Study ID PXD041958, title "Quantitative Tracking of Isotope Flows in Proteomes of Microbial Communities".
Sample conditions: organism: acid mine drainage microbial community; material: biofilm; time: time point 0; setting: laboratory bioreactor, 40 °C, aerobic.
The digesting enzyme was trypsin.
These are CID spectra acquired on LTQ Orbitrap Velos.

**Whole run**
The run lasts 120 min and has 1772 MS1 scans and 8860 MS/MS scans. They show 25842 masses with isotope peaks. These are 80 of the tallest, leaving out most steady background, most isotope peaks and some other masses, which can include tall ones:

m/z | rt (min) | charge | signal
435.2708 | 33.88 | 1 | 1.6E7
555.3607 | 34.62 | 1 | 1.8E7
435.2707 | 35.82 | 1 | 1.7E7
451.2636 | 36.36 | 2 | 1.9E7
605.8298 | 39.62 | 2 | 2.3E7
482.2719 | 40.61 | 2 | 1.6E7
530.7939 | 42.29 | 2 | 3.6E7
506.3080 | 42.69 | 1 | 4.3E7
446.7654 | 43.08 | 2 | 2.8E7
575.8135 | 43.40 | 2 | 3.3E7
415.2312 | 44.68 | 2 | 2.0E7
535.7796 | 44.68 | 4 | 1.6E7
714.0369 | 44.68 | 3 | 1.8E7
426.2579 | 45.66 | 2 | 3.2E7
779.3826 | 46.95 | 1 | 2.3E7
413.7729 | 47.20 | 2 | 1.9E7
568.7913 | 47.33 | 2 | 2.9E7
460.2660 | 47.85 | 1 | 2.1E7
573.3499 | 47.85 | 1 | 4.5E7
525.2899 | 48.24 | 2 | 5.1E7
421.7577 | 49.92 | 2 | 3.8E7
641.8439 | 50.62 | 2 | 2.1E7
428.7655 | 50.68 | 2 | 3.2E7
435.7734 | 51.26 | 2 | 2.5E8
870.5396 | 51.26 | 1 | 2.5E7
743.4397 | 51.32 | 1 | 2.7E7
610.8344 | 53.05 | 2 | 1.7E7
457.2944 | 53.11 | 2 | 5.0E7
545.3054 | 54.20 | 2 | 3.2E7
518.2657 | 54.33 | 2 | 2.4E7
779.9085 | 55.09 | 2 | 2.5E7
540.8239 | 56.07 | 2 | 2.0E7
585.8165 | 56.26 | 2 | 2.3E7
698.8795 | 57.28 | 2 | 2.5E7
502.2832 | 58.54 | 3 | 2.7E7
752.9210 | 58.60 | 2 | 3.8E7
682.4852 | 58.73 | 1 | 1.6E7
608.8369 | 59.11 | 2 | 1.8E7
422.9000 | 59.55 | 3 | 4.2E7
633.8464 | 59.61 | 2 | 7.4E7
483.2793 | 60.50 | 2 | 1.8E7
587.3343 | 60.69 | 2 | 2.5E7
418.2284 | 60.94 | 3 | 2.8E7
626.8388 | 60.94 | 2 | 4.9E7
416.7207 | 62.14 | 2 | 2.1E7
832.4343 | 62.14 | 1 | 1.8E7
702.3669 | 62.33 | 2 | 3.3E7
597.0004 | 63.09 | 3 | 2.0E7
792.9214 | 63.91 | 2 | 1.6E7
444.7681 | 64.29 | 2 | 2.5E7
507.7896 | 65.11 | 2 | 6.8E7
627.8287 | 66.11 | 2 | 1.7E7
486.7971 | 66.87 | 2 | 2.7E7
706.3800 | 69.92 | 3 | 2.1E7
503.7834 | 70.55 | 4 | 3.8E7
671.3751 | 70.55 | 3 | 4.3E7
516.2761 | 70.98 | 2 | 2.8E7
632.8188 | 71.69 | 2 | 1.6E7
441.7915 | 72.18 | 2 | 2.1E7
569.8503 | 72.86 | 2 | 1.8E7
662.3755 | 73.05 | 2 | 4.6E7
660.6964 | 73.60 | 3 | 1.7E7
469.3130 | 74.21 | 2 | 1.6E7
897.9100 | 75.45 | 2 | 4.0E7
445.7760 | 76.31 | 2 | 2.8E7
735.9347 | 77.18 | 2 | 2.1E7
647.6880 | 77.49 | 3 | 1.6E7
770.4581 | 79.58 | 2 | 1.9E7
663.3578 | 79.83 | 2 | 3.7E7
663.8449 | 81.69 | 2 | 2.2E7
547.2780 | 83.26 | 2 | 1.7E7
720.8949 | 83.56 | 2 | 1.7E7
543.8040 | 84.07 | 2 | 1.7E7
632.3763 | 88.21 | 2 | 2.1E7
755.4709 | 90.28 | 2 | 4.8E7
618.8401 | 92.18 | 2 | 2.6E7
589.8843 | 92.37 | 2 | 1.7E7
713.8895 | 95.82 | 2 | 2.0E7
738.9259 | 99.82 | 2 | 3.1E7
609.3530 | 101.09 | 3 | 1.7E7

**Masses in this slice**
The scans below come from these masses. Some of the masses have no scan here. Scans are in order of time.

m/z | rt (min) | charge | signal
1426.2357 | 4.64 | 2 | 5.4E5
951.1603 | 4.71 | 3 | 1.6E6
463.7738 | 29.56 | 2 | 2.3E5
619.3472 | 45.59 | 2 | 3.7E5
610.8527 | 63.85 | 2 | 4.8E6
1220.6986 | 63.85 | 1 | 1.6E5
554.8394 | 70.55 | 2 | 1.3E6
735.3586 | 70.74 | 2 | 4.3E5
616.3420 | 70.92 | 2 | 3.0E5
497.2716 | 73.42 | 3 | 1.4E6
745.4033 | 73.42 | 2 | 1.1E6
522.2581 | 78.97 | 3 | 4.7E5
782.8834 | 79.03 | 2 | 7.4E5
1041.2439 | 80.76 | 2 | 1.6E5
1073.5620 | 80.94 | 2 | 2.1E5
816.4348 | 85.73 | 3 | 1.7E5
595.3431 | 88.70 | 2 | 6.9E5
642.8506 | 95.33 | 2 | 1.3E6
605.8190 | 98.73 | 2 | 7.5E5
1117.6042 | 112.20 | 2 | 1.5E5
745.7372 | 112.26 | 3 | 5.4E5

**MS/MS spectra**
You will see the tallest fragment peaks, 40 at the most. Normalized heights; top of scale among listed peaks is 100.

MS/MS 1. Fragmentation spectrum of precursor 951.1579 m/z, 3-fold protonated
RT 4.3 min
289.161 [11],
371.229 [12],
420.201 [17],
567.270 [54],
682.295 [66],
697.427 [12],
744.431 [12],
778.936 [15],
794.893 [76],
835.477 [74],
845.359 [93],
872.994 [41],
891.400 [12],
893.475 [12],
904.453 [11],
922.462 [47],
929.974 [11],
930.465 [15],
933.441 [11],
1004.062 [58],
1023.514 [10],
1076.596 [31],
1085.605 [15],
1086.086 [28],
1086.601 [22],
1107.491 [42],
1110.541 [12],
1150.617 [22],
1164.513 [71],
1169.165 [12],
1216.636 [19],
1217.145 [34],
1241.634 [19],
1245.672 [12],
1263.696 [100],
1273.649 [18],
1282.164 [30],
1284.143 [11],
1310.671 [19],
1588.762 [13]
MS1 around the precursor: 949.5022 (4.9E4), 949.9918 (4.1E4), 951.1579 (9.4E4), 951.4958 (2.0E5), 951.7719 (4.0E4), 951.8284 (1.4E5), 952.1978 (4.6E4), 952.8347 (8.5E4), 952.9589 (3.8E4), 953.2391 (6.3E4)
Ions assigned:
289.16 → y3
420.20 → y4
567.27 → y5
682.30 → y6
845.36 → y7
1107.49 → y9
1164.51 → y10
794.89 → y14 2+
371.23 → b4
1150.62 → b12
1263.70 → b13
922.46 → b10-H2O
1245.67 → b13-H2O
Likeliest peptide: TLGVPDQAGTPIIPITLGYVYDFMGGR
Certainty: fairly high

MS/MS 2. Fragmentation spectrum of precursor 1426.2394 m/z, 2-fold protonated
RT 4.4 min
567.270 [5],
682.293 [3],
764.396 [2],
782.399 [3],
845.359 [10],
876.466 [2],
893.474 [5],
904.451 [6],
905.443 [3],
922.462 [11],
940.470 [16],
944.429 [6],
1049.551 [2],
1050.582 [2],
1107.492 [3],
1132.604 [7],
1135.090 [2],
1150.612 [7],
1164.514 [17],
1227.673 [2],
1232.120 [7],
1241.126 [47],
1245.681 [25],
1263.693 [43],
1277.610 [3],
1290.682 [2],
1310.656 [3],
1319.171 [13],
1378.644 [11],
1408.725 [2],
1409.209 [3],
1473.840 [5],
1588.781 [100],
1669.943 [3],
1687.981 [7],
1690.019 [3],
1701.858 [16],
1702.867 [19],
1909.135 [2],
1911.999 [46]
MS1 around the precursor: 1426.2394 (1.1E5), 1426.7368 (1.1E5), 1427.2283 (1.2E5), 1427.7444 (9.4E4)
The same neutral mass as scan 1, in a different charge state and at about the same time. Recurring here: scan 1's b12, b13, y5, y6, y7, y9 and y10.
Ions assigned:
567.27 → y5
682.29 → y6
845.36 → y7
944.43 → y8
1107.49 → y9
1164.51 → y10
1277.61 → y11
1378.64 → y12
1588.78 → y14
1701.86 → y15
1912.00 → y17
1135.09 → y21 2+
1241.13 → y23 2+
1319.17 → y25 2+
782.40 → b8
940.47 → b10
1150.61 → b12
1263.69 → b13
1473.84 → b15
1687.98 → b17
1232.12 → y23-H2O 2+
1310.66 → y25-NH3 2+
764.40 → b8-H2O
922.46 → b10-H2O
1132.60 → b12-H2O
1245.68 → b13-H2O
1669.94 → b17-H2O
1702.87 → y15 13C
Likeliest peptide: TLGVPDQAGTPIIPITLGYVYDFMGGR
Certainty: high

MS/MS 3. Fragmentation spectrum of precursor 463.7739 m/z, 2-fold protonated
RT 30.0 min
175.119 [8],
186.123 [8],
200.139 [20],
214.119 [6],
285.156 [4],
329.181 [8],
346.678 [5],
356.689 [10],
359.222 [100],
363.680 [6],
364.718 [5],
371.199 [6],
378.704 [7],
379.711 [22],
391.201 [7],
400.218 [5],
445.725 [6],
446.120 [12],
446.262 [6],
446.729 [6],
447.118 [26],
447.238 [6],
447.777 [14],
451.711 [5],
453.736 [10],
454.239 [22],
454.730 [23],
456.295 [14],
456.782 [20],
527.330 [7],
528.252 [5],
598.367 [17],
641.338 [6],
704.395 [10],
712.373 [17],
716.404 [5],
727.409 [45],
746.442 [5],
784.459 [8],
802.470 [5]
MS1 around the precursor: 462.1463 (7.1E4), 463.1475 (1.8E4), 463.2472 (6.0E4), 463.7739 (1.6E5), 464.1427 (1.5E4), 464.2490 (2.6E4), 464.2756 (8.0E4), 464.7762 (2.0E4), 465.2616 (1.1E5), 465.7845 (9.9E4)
Ions assigned:
175.12 → y1
456.30 → y4
527.33 → y5
598.37 → y6
727.41 → y7
200.14 → b2
329.18 → b3
400.22 → b4
Likeliest peptide: AKEAAPAIR
Certainty: fairly high

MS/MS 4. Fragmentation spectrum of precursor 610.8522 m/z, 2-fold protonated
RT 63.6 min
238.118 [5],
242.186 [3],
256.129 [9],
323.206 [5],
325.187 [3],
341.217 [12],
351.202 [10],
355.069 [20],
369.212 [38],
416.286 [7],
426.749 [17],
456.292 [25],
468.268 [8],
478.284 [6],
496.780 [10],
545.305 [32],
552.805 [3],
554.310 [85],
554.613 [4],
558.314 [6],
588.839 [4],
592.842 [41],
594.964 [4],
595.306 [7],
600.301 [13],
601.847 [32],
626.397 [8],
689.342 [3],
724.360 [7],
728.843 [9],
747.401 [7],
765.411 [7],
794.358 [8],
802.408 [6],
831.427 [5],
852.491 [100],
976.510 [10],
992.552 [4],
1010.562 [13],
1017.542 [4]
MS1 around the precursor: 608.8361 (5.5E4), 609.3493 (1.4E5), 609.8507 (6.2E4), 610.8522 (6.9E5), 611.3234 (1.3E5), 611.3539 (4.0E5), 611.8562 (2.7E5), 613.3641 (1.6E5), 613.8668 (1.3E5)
Ions assigned:
456.29 → y4
626.40 → y6
852.49 → y8
426.75 → y8 2+
1010.56 → y10
554.31 → y11 2+
369.21 → b4
595.31 → b6
765.41 → b8
468.27 → y9-H2O 2+
992.55 → y10-H2O
496.78 → y10-H2O 2+
545.31 → y11-H2O 2+
351.20 → b4-H2O
747.40 → b8-H2O
341.22 → a4
601.85 → p-H2O 2+
238.12 → int. PGT-H2O
256.13 → int. PGT
Likeliest peptide: IPGTPEGIPAIR
Certainty: fairly high

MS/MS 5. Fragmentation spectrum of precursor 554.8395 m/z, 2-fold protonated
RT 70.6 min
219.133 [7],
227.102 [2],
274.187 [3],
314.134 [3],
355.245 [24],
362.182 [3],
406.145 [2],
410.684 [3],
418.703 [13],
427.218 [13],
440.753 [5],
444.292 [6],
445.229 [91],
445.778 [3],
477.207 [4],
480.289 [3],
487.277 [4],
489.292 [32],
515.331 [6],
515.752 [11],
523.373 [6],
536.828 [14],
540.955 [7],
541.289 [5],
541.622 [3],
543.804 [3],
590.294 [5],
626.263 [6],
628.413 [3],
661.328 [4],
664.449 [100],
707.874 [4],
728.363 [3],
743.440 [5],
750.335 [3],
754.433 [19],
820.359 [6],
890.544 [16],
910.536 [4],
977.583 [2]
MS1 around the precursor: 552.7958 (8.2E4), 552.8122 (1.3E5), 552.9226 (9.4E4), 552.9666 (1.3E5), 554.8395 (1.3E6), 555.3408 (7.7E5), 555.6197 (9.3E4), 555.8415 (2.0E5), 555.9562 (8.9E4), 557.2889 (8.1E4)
Ions assigned:
219.13 → y2
445.23 → y4
754.43 → y7
910.54 → y8
355.25 → b3
664.45 → b6
890.54 → b8
445.78 → b8 2+
977.58 → b9
489.29 → b9 2+
427.22 → y4-H2O
480.29 → b9-H2O 2+
227.10 → int. PE
314.13 → int. PES
Likeliest peptide: VVRPVLPESL
Certainty: high

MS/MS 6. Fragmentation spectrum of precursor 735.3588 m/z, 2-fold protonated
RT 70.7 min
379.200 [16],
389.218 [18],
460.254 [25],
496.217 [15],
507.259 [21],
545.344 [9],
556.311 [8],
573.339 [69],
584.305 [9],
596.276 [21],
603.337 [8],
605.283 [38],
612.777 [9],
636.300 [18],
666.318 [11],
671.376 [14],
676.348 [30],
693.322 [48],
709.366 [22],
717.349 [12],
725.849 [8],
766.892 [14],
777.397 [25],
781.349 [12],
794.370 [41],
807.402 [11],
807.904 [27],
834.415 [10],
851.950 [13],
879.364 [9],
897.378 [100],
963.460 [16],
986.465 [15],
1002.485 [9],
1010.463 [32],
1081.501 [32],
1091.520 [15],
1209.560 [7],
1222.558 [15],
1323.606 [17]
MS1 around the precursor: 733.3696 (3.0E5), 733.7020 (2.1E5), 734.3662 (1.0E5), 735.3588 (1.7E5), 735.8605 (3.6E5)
Ions assigned:
379.20 → y3
507.26 → y4
636.30 → y5
693.32 → y6
794.37 → y7
897.38 → y8
1010.46 → y9
1081.50 → y10
1209.56 → y11
605.28 → y11 2+
389.22 → b3
460.25 → b4
573.34 → b5
676.35 → b6
777.40 → b7
834.42 → b8
963.46 → b9
1091.52 → b10
1222.56 → b11
1323.61 → b12
879.36 → y8-H2O
596.28 → y11-H2O 2+
556.31 → b5-NH3
545.34 → a5
Likeliest peptide: LFQALCTGEQMTK
Certainty: high

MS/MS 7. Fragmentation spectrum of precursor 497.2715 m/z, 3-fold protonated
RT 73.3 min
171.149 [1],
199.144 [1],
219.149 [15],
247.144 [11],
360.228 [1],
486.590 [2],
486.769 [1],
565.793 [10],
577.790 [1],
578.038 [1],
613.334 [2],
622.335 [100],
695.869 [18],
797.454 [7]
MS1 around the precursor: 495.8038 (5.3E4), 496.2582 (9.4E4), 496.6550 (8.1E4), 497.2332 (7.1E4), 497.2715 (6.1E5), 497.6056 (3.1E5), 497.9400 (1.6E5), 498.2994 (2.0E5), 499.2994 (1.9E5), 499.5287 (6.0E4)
Ions assigned:
565.79 → y10 2+
622.34 → y11 2+
695.87 → y12 2+
247.14 → b2
360.23 → b3
613.33 → y11-H2O 2+
219.15 → a2
171.15 → int. VV-CO
199.14 → int. VV
Likeliest peptide: VFLDEVVAEANRK
Certainty: fairly high

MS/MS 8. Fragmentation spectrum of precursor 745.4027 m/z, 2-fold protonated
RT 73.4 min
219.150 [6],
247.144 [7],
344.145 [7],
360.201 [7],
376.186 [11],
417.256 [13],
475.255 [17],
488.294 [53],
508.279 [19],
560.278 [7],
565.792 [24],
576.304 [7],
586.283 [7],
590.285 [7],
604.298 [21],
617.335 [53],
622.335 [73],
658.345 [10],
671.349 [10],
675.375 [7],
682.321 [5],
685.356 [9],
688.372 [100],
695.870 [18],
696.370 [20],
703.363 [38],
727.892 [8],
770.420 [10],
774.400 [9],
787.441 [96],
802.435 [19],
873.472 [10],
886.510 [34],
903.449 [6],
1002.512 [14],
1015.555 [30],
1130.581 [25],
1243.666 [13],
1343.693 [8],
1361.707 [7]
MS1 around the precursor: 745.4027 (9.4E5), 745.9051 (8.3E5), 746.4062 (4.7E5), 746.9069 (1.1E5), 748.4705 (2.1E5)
The same neutral mass as scan 7, in a different charge state and at about the same time. The peaks in common include that scan's b2, y10 2+, y11 2+ and y12 2+.
Ions assigned:
417.26 → y3
488.29 → y4
617.34 → y5
688.37 → y6
787.44 → y7
886.51 → y8
1015.56 → y9
508.28 → y9 2+
1130.58 → y10
565.79 → y10 2+
1243.67 → y11
622.34 → y11 2+
695.87 → y12 2+
247.14 → b2
475.26 → b4
604.30 → b5
703.36 → b6
802.44 → b7
873.47 → b8
1002.51 → b9
1343.69 → b12
671.35 → y6-NH3
770.42 → y7-NH3
586.28 → b5-H2O
685.36 → b6-H2O
219.15 → a2
576.30 → a5
675.38 → a6
344.15 → int. DEV
376.19 → int. FLD
696.37 → y12 2+ 13C
Likeliest peptide: VFLDEVVAEANRK
Certainty: high

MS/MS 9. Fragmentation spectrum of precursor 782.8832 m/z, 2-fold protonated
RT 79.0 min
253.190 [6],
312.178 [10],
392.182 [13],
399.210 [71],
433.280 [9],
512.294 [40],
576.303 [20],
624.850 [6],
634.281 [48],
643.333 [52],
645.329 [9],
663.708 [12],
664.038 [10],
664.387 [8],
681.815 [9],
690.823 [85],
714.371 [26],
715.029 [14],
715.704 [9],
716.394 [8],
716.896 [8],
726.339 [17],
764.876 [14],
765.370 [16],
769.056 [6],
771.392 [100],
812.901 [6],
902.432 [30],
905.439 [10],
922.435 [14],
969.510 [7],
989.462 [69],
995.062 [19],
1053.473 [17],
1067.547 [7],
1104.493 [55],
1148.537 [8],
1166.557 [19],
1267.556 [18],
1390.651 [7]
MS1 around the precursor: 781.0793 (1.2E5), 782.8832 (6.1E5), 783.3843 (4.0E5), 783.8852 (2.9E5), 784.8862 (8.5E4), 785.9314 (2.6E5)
Ions assigned:
312.18 → y2
399.21 → y3
512.29 → y4
643.33 → y5
714.37 → y6
771.39 → y7
902.43 → y8
989.46 → y9
1104.49 → y10
1267.56 → y11
634.28 → y11 2+
690.82 → y12 2+
726.34 → y13 2+
576.30 → b5
922.44 → b9
1053.47 → b10
1166.56 → b11
1390.65 → b13
681.82 → y12-H2O 2+
645.33 → b6-H2O
1148.54 → b11-H2O
392.18 → int. LYN(deam)
Likeliest peptide: LALYN(deam)SMGAMISHR
Certainty: high

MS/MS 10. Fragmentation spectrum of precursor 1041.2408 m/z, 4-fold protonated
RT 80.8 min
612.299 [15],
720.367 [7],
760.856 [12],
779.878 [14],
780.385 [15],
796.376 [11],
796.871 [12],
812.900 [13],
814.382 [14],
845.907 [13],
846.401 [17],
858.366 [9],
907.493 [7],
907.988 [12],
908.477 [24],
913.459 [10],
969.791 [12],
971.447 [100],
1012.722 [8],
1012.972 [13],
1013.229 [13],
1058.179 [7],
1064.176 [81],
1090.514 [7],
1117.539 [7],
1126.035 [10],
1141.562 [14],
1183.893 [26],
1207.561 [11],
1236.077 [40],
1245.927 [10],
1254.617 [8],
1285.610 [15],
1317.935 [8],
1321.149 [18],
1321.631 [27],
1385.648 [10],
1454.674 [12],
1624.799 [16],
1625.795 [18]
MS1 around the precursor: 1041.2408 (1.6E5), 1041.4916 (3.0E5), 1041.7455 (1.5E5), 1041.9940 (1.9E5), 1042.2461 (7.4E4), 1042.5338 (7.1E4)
Ions assigned:
814.38 → y6
913.46 → y7
1141.56 → y9
1624.80 → y14
812.90 → y14 2+
1090.51 → y19 2+
1126.04 → y20 2+
1207.56 → y21 2+
1236.08 → y22 2+
1285.61 → y23 2+
1385.65 → y25 2+
969.79 → y26 3+
1064.18 → y29 3+
1183.89 → y32 3+
1012.72 → y37 4+
612.30 → b6
971.45 → b9
760.86 → b14 2+
796.38 → b15 2+
845.91 → b16 2+
846.40 → b24 3+
796.87 → b15 2+ 13C
1012.97 → y37 4+ 13C
1013.23 → y37 4+ 13C2
1625.80 → y14 13C
Likeliest peptide: IPSEGQPFDPSVHEAVGYAESTTHPEGTVVEVYQQGYR selected as M+1
Certainty: fairly high

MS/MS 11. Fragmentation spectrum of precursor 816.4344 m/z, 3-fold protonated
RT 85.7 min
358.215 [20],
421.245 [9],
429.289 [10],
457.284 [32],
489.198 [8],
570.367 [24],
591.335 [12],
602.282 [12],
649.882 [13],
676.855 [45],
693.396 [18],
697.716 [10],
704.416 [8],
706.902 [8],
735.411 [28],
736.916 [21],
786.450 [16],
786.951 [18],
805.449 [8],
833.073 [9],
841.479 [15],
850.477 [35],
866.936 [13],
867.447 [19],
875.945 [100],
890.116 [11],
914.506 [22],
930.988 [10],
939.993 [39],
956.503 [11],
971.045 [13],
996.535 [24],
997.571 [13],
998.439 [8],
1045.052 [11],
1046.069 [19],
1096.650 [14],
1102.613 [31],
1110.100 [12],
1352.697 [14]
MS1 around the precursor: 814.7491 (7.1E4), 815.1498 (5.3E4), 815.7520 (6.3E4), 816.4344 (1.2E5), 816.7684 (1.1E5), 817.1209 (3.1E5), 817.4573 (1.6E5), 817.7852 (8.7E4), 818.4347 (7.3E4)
Ions assigned:
649.88 → y13 2+
693.40 → y14 2+
736.92 → y15 2+
786.45 → y16 2+
850.48 → y18 2+
914.51 → y19 2+
971.05 → y20 2+
1110.10 → y22 2+
841.48 → y18-H2O 2+
489.20 → b4-H2O
602.28 → b5-H2O
786.95 → y16 2+ 13C
Likeliest peptide: EVN(deam)YLQGAVSSPTRPFVAVLGGGK
Certainty: fairly high

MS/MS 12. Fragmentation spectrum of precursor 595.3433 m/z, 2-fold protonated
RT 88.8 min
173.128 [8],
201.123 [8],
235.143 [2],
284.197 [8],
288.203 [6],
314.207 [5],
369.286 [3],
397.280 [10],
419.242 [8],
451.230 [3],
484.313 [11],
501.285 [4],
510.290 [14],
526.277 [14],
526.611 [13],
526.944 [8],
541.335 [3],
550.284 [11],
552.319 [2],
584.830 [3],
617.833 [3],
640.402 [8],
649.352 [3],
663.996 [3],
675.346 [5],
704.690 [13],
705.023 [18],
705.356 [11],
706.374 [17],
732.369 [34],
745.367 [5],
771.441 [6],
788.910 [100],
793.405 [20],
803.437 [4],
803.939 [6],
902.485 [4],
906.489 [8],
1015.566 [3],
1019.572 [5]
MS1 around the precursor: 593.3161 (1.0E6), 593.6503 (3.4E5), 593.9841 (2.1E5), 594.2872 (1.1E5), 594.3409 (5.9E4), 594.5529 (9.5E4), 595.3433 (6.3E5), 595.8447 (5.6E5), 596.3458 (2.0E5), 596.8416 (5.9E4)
Ions assigned:
288.20 → y2
419.24 → y3
550.28 → y4
649.35 → y5
706.37 → y6
793.41 → y7
906.49 → y8
1019.57 → y9
510.29 → y9 2+
284.20 → b3
397.28 → b4
484.31 → b5
541.34 → b6
640.40 → b7
771.44 → b8
902.49 → b9
1015.57 → b10
501.29 → y9-H2O 2+
369.29 → a4
314.21 → int. LLS
Likeliest peptide: AVLLSGVMMLR
Certainty: high

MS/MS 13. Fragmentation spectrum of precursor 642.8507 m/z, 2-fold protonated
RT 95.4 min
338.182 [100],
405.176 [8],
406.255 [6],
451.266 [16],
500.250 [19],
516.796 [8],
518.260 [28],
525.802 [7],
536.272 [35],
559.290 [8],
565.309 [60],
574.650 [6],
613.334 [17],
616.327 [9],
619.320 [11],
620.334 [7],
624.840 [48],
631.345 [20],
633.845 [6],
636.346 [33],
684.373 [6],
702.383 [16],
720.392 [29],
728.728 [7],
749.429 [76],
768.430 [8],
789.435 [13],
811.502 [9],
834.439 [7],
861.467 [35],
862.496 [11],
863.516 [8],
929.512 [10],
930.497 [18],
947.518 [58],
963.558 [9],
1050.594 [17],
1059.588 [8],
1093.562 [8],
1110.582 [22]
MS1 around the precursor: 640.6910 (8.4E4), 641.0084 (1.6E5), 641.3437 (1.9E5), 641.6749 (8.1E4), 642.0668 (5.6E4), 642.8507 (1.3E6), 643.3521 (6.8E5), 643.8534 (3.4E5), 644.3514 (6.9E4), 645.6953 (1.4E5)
Ions assigned:
338.18 → y2
451.27 → y3
565.31 → y4
636.35 → y5
749.43 → y6
963.56 → y8
1050.59 → y9
525.80 → y9 2+
536.27 → b5
720.39 → b7
834.44 → b8
947.52 → b9
1110.58 → b10
619.32 → y5-NH3
516.80 → y9-H2O 2+
405.18 → b4-H2O
518.26 → b5-H2O
631.35 → b6-H2O
702.38 → b7-H2O
929.51 → b9-H2O
930.50 → b9-NH3
1093.56 → b10-NH3
633.85 → p-H2O 2+
Likeliest peptide: SFSTLLANLYR
Certainty: high

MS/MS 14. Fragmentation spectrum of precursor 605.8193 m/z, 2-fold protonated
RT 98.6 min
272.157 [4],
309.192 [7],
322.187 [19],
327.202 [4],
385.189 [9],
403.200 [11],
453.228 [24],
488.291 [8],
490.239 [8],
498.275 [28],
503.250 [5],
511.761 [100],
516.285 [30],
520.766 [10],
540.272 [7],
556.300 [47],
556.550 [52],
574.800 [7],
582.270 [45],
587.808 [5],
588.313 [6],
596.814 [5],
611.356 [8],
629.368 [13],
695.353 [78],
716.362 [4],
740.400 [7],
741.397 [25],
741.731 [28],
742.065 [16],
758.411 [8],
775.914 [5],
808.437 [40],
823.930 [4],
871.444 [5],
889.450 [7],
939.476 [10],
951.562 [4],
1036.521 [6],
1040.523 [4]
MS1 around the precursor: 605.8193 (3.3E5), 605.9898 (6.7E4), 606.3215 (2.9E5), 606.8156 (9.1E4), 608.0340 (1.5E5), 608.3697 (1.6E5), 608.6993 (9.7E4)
Ions assigned:
322.19 → y2
453.23 → y3
582.27 → y4
695.35 → y5
808.44 → y6
939.48 → y7
1040.52 → y8
520.77 → y8 2+
272.16 → b3
403.20 → b4
516.29 → b5
629.37 → b6
758.41 → b7
889.45 → b8
1036.52 → b9
511.76 → y8-H2O 2+
540.27 → y9-H2O 2+
385.19 → b4-H2O
498.28 → b5-H2O
611.36 → b6-H2O
740.40 → b7-H2O
871.44 → b8-H2O
488.29 → a5
596.81 → p-H2O 2+
Likeliest peptide: IGTMILEMFR
Certainty: high

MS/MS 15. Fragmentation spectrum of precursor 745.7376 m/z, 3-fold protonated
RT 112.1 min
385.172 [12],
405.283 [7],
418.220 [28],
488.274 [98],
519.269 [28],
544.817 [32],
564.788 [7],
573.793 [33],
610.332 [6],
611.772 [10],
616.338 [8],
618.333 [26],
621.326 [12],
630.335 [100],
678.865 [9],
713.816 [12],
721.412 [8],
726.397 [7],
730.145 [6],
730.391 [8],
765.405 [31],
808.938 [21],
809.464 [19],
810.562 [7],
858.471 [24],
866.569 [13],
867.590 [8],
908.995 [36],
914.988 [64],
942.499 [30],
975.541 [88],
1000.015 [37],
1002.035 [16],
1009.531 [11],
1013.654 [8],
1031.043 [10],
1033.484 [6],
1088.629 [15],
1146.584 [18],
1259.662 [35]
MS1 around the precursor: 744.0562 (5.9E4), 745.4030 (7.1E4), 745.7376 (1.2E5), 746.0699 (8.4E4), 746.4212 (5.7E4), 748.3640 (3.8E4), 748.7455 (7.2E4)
Ions assigned:
418.22 → y3
519.27 → y4
618.33 → y5
765.41 → y6
975.54 → y8
488.27 → y8 2+
1088.63 → y9
544.82 → y9 2+
1146.58 → b10
573.79 → b10 2+
1259.66 → b11
630.34 → b11 2+
678.87 → b12 2+
808.94 → b14 2+
858.47 → b15 2+
909.00 → b16 2+
1002.04 → b17 2+
564.79 → b10-H2O 2+
621.33 → b11-H2O 2+
726.40 → b13-H2O 2+
Likeliest peptide: EVDLHPDNLILPLFVTWGR selected as M+1
Certainty: high

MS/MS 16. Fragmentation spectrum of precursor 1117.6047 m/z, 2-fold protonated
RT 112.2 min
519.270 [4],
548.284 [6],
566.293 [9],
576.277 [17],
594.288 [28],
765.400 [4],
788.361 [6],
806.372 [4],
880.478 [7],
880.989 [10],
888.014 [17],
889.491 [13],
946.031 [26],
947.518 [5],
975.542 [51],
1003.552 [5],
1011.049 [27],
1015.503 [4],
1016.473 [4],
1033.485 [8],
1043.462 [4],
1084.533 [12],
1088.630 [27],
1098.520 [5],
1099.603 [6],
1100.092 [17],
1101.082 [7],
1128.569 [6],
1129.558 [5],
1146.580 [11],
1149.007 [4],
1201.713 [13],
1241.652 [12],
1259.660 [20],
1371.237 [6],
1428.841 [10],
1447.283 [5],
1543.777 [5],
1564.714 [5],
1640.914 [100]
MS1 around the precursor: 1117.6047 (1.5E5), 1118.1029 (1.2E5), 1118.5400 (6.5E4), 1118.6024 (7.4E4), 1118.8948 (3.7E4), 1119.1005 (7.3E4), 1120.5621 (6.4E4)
Ions assigned:
519.27 → y4
765.40 → y6
975.54 → y8
1088.63 → y9
1201.71 → y10
1428.84 → y12
1640.91 → y14
889.49 → y15 2+
946.03 → y16 2+
1003.55 → y17 2+
594.29 → b5
806.37 → b7
1033.49 → b9
1146.58 → b10
1259.66 → b11
880.48 → y15-H2O 2+
880.99 → y15-NH3 2+
576.28 → b5-H2O
788.36 → b7-H2O
1015.50 → b9-H2O
1016.47 → b9-NH3
1128.57 → b10-H2O
1129.56 → b10-NH3
1241.65 → b11-H2O
566.29 → a5
Likeliest peptide: EVDLHPDNLILPLFVTWGR
Certainty: high

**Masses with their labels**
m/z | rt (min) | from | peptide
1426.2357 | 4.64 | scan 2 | TLGVPDQAGTPIIPITLGYVYDFMGGR
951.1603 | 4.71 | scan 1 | TLGVPDQAGTPIIPITLGYVYDFMGGR
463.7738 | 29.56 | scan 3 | AKEAAPAIR
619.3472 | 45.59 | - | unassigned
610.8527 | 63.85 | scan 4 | IPGTPEGIPAIR
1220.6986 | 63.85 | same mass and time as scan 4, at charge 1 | IPGTPEGIPAIR
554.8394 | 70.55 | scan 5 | VVRPVLPESL
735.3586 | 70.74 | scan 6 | LFQALCTGEQMTK
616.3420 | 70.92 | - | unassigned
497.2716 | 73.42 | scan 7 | VFLDEVVAEANRK
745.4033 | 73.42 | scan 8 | VFLDEVVAEANRK
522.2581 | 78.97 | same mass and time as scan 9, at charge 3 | LALYN(deam)SMGAMISHR
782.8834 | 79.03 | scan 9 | LALYN(deam)SMGAMISHR
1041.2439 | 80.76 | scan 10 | IPSEGQPFDPSVHEAVGYAESTTHPEGTVVEVYQQGYR selected as M+1
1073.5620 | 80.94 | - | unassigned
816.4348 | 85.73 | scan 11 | EVN(deam)YLQGAVSSPTRPFVAVLGGGK
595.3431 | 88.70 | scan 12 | AVLLSGVMMLR
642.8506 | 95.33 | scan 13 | SFSTLLANLYR
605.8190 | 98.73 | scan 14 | IGTMILEMFR
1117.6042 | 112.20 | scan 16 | EVDLHPDNLILPLFVTWGR
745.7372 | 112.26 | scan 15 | EVDLHPDNLILPLFVTWGR selected as M+1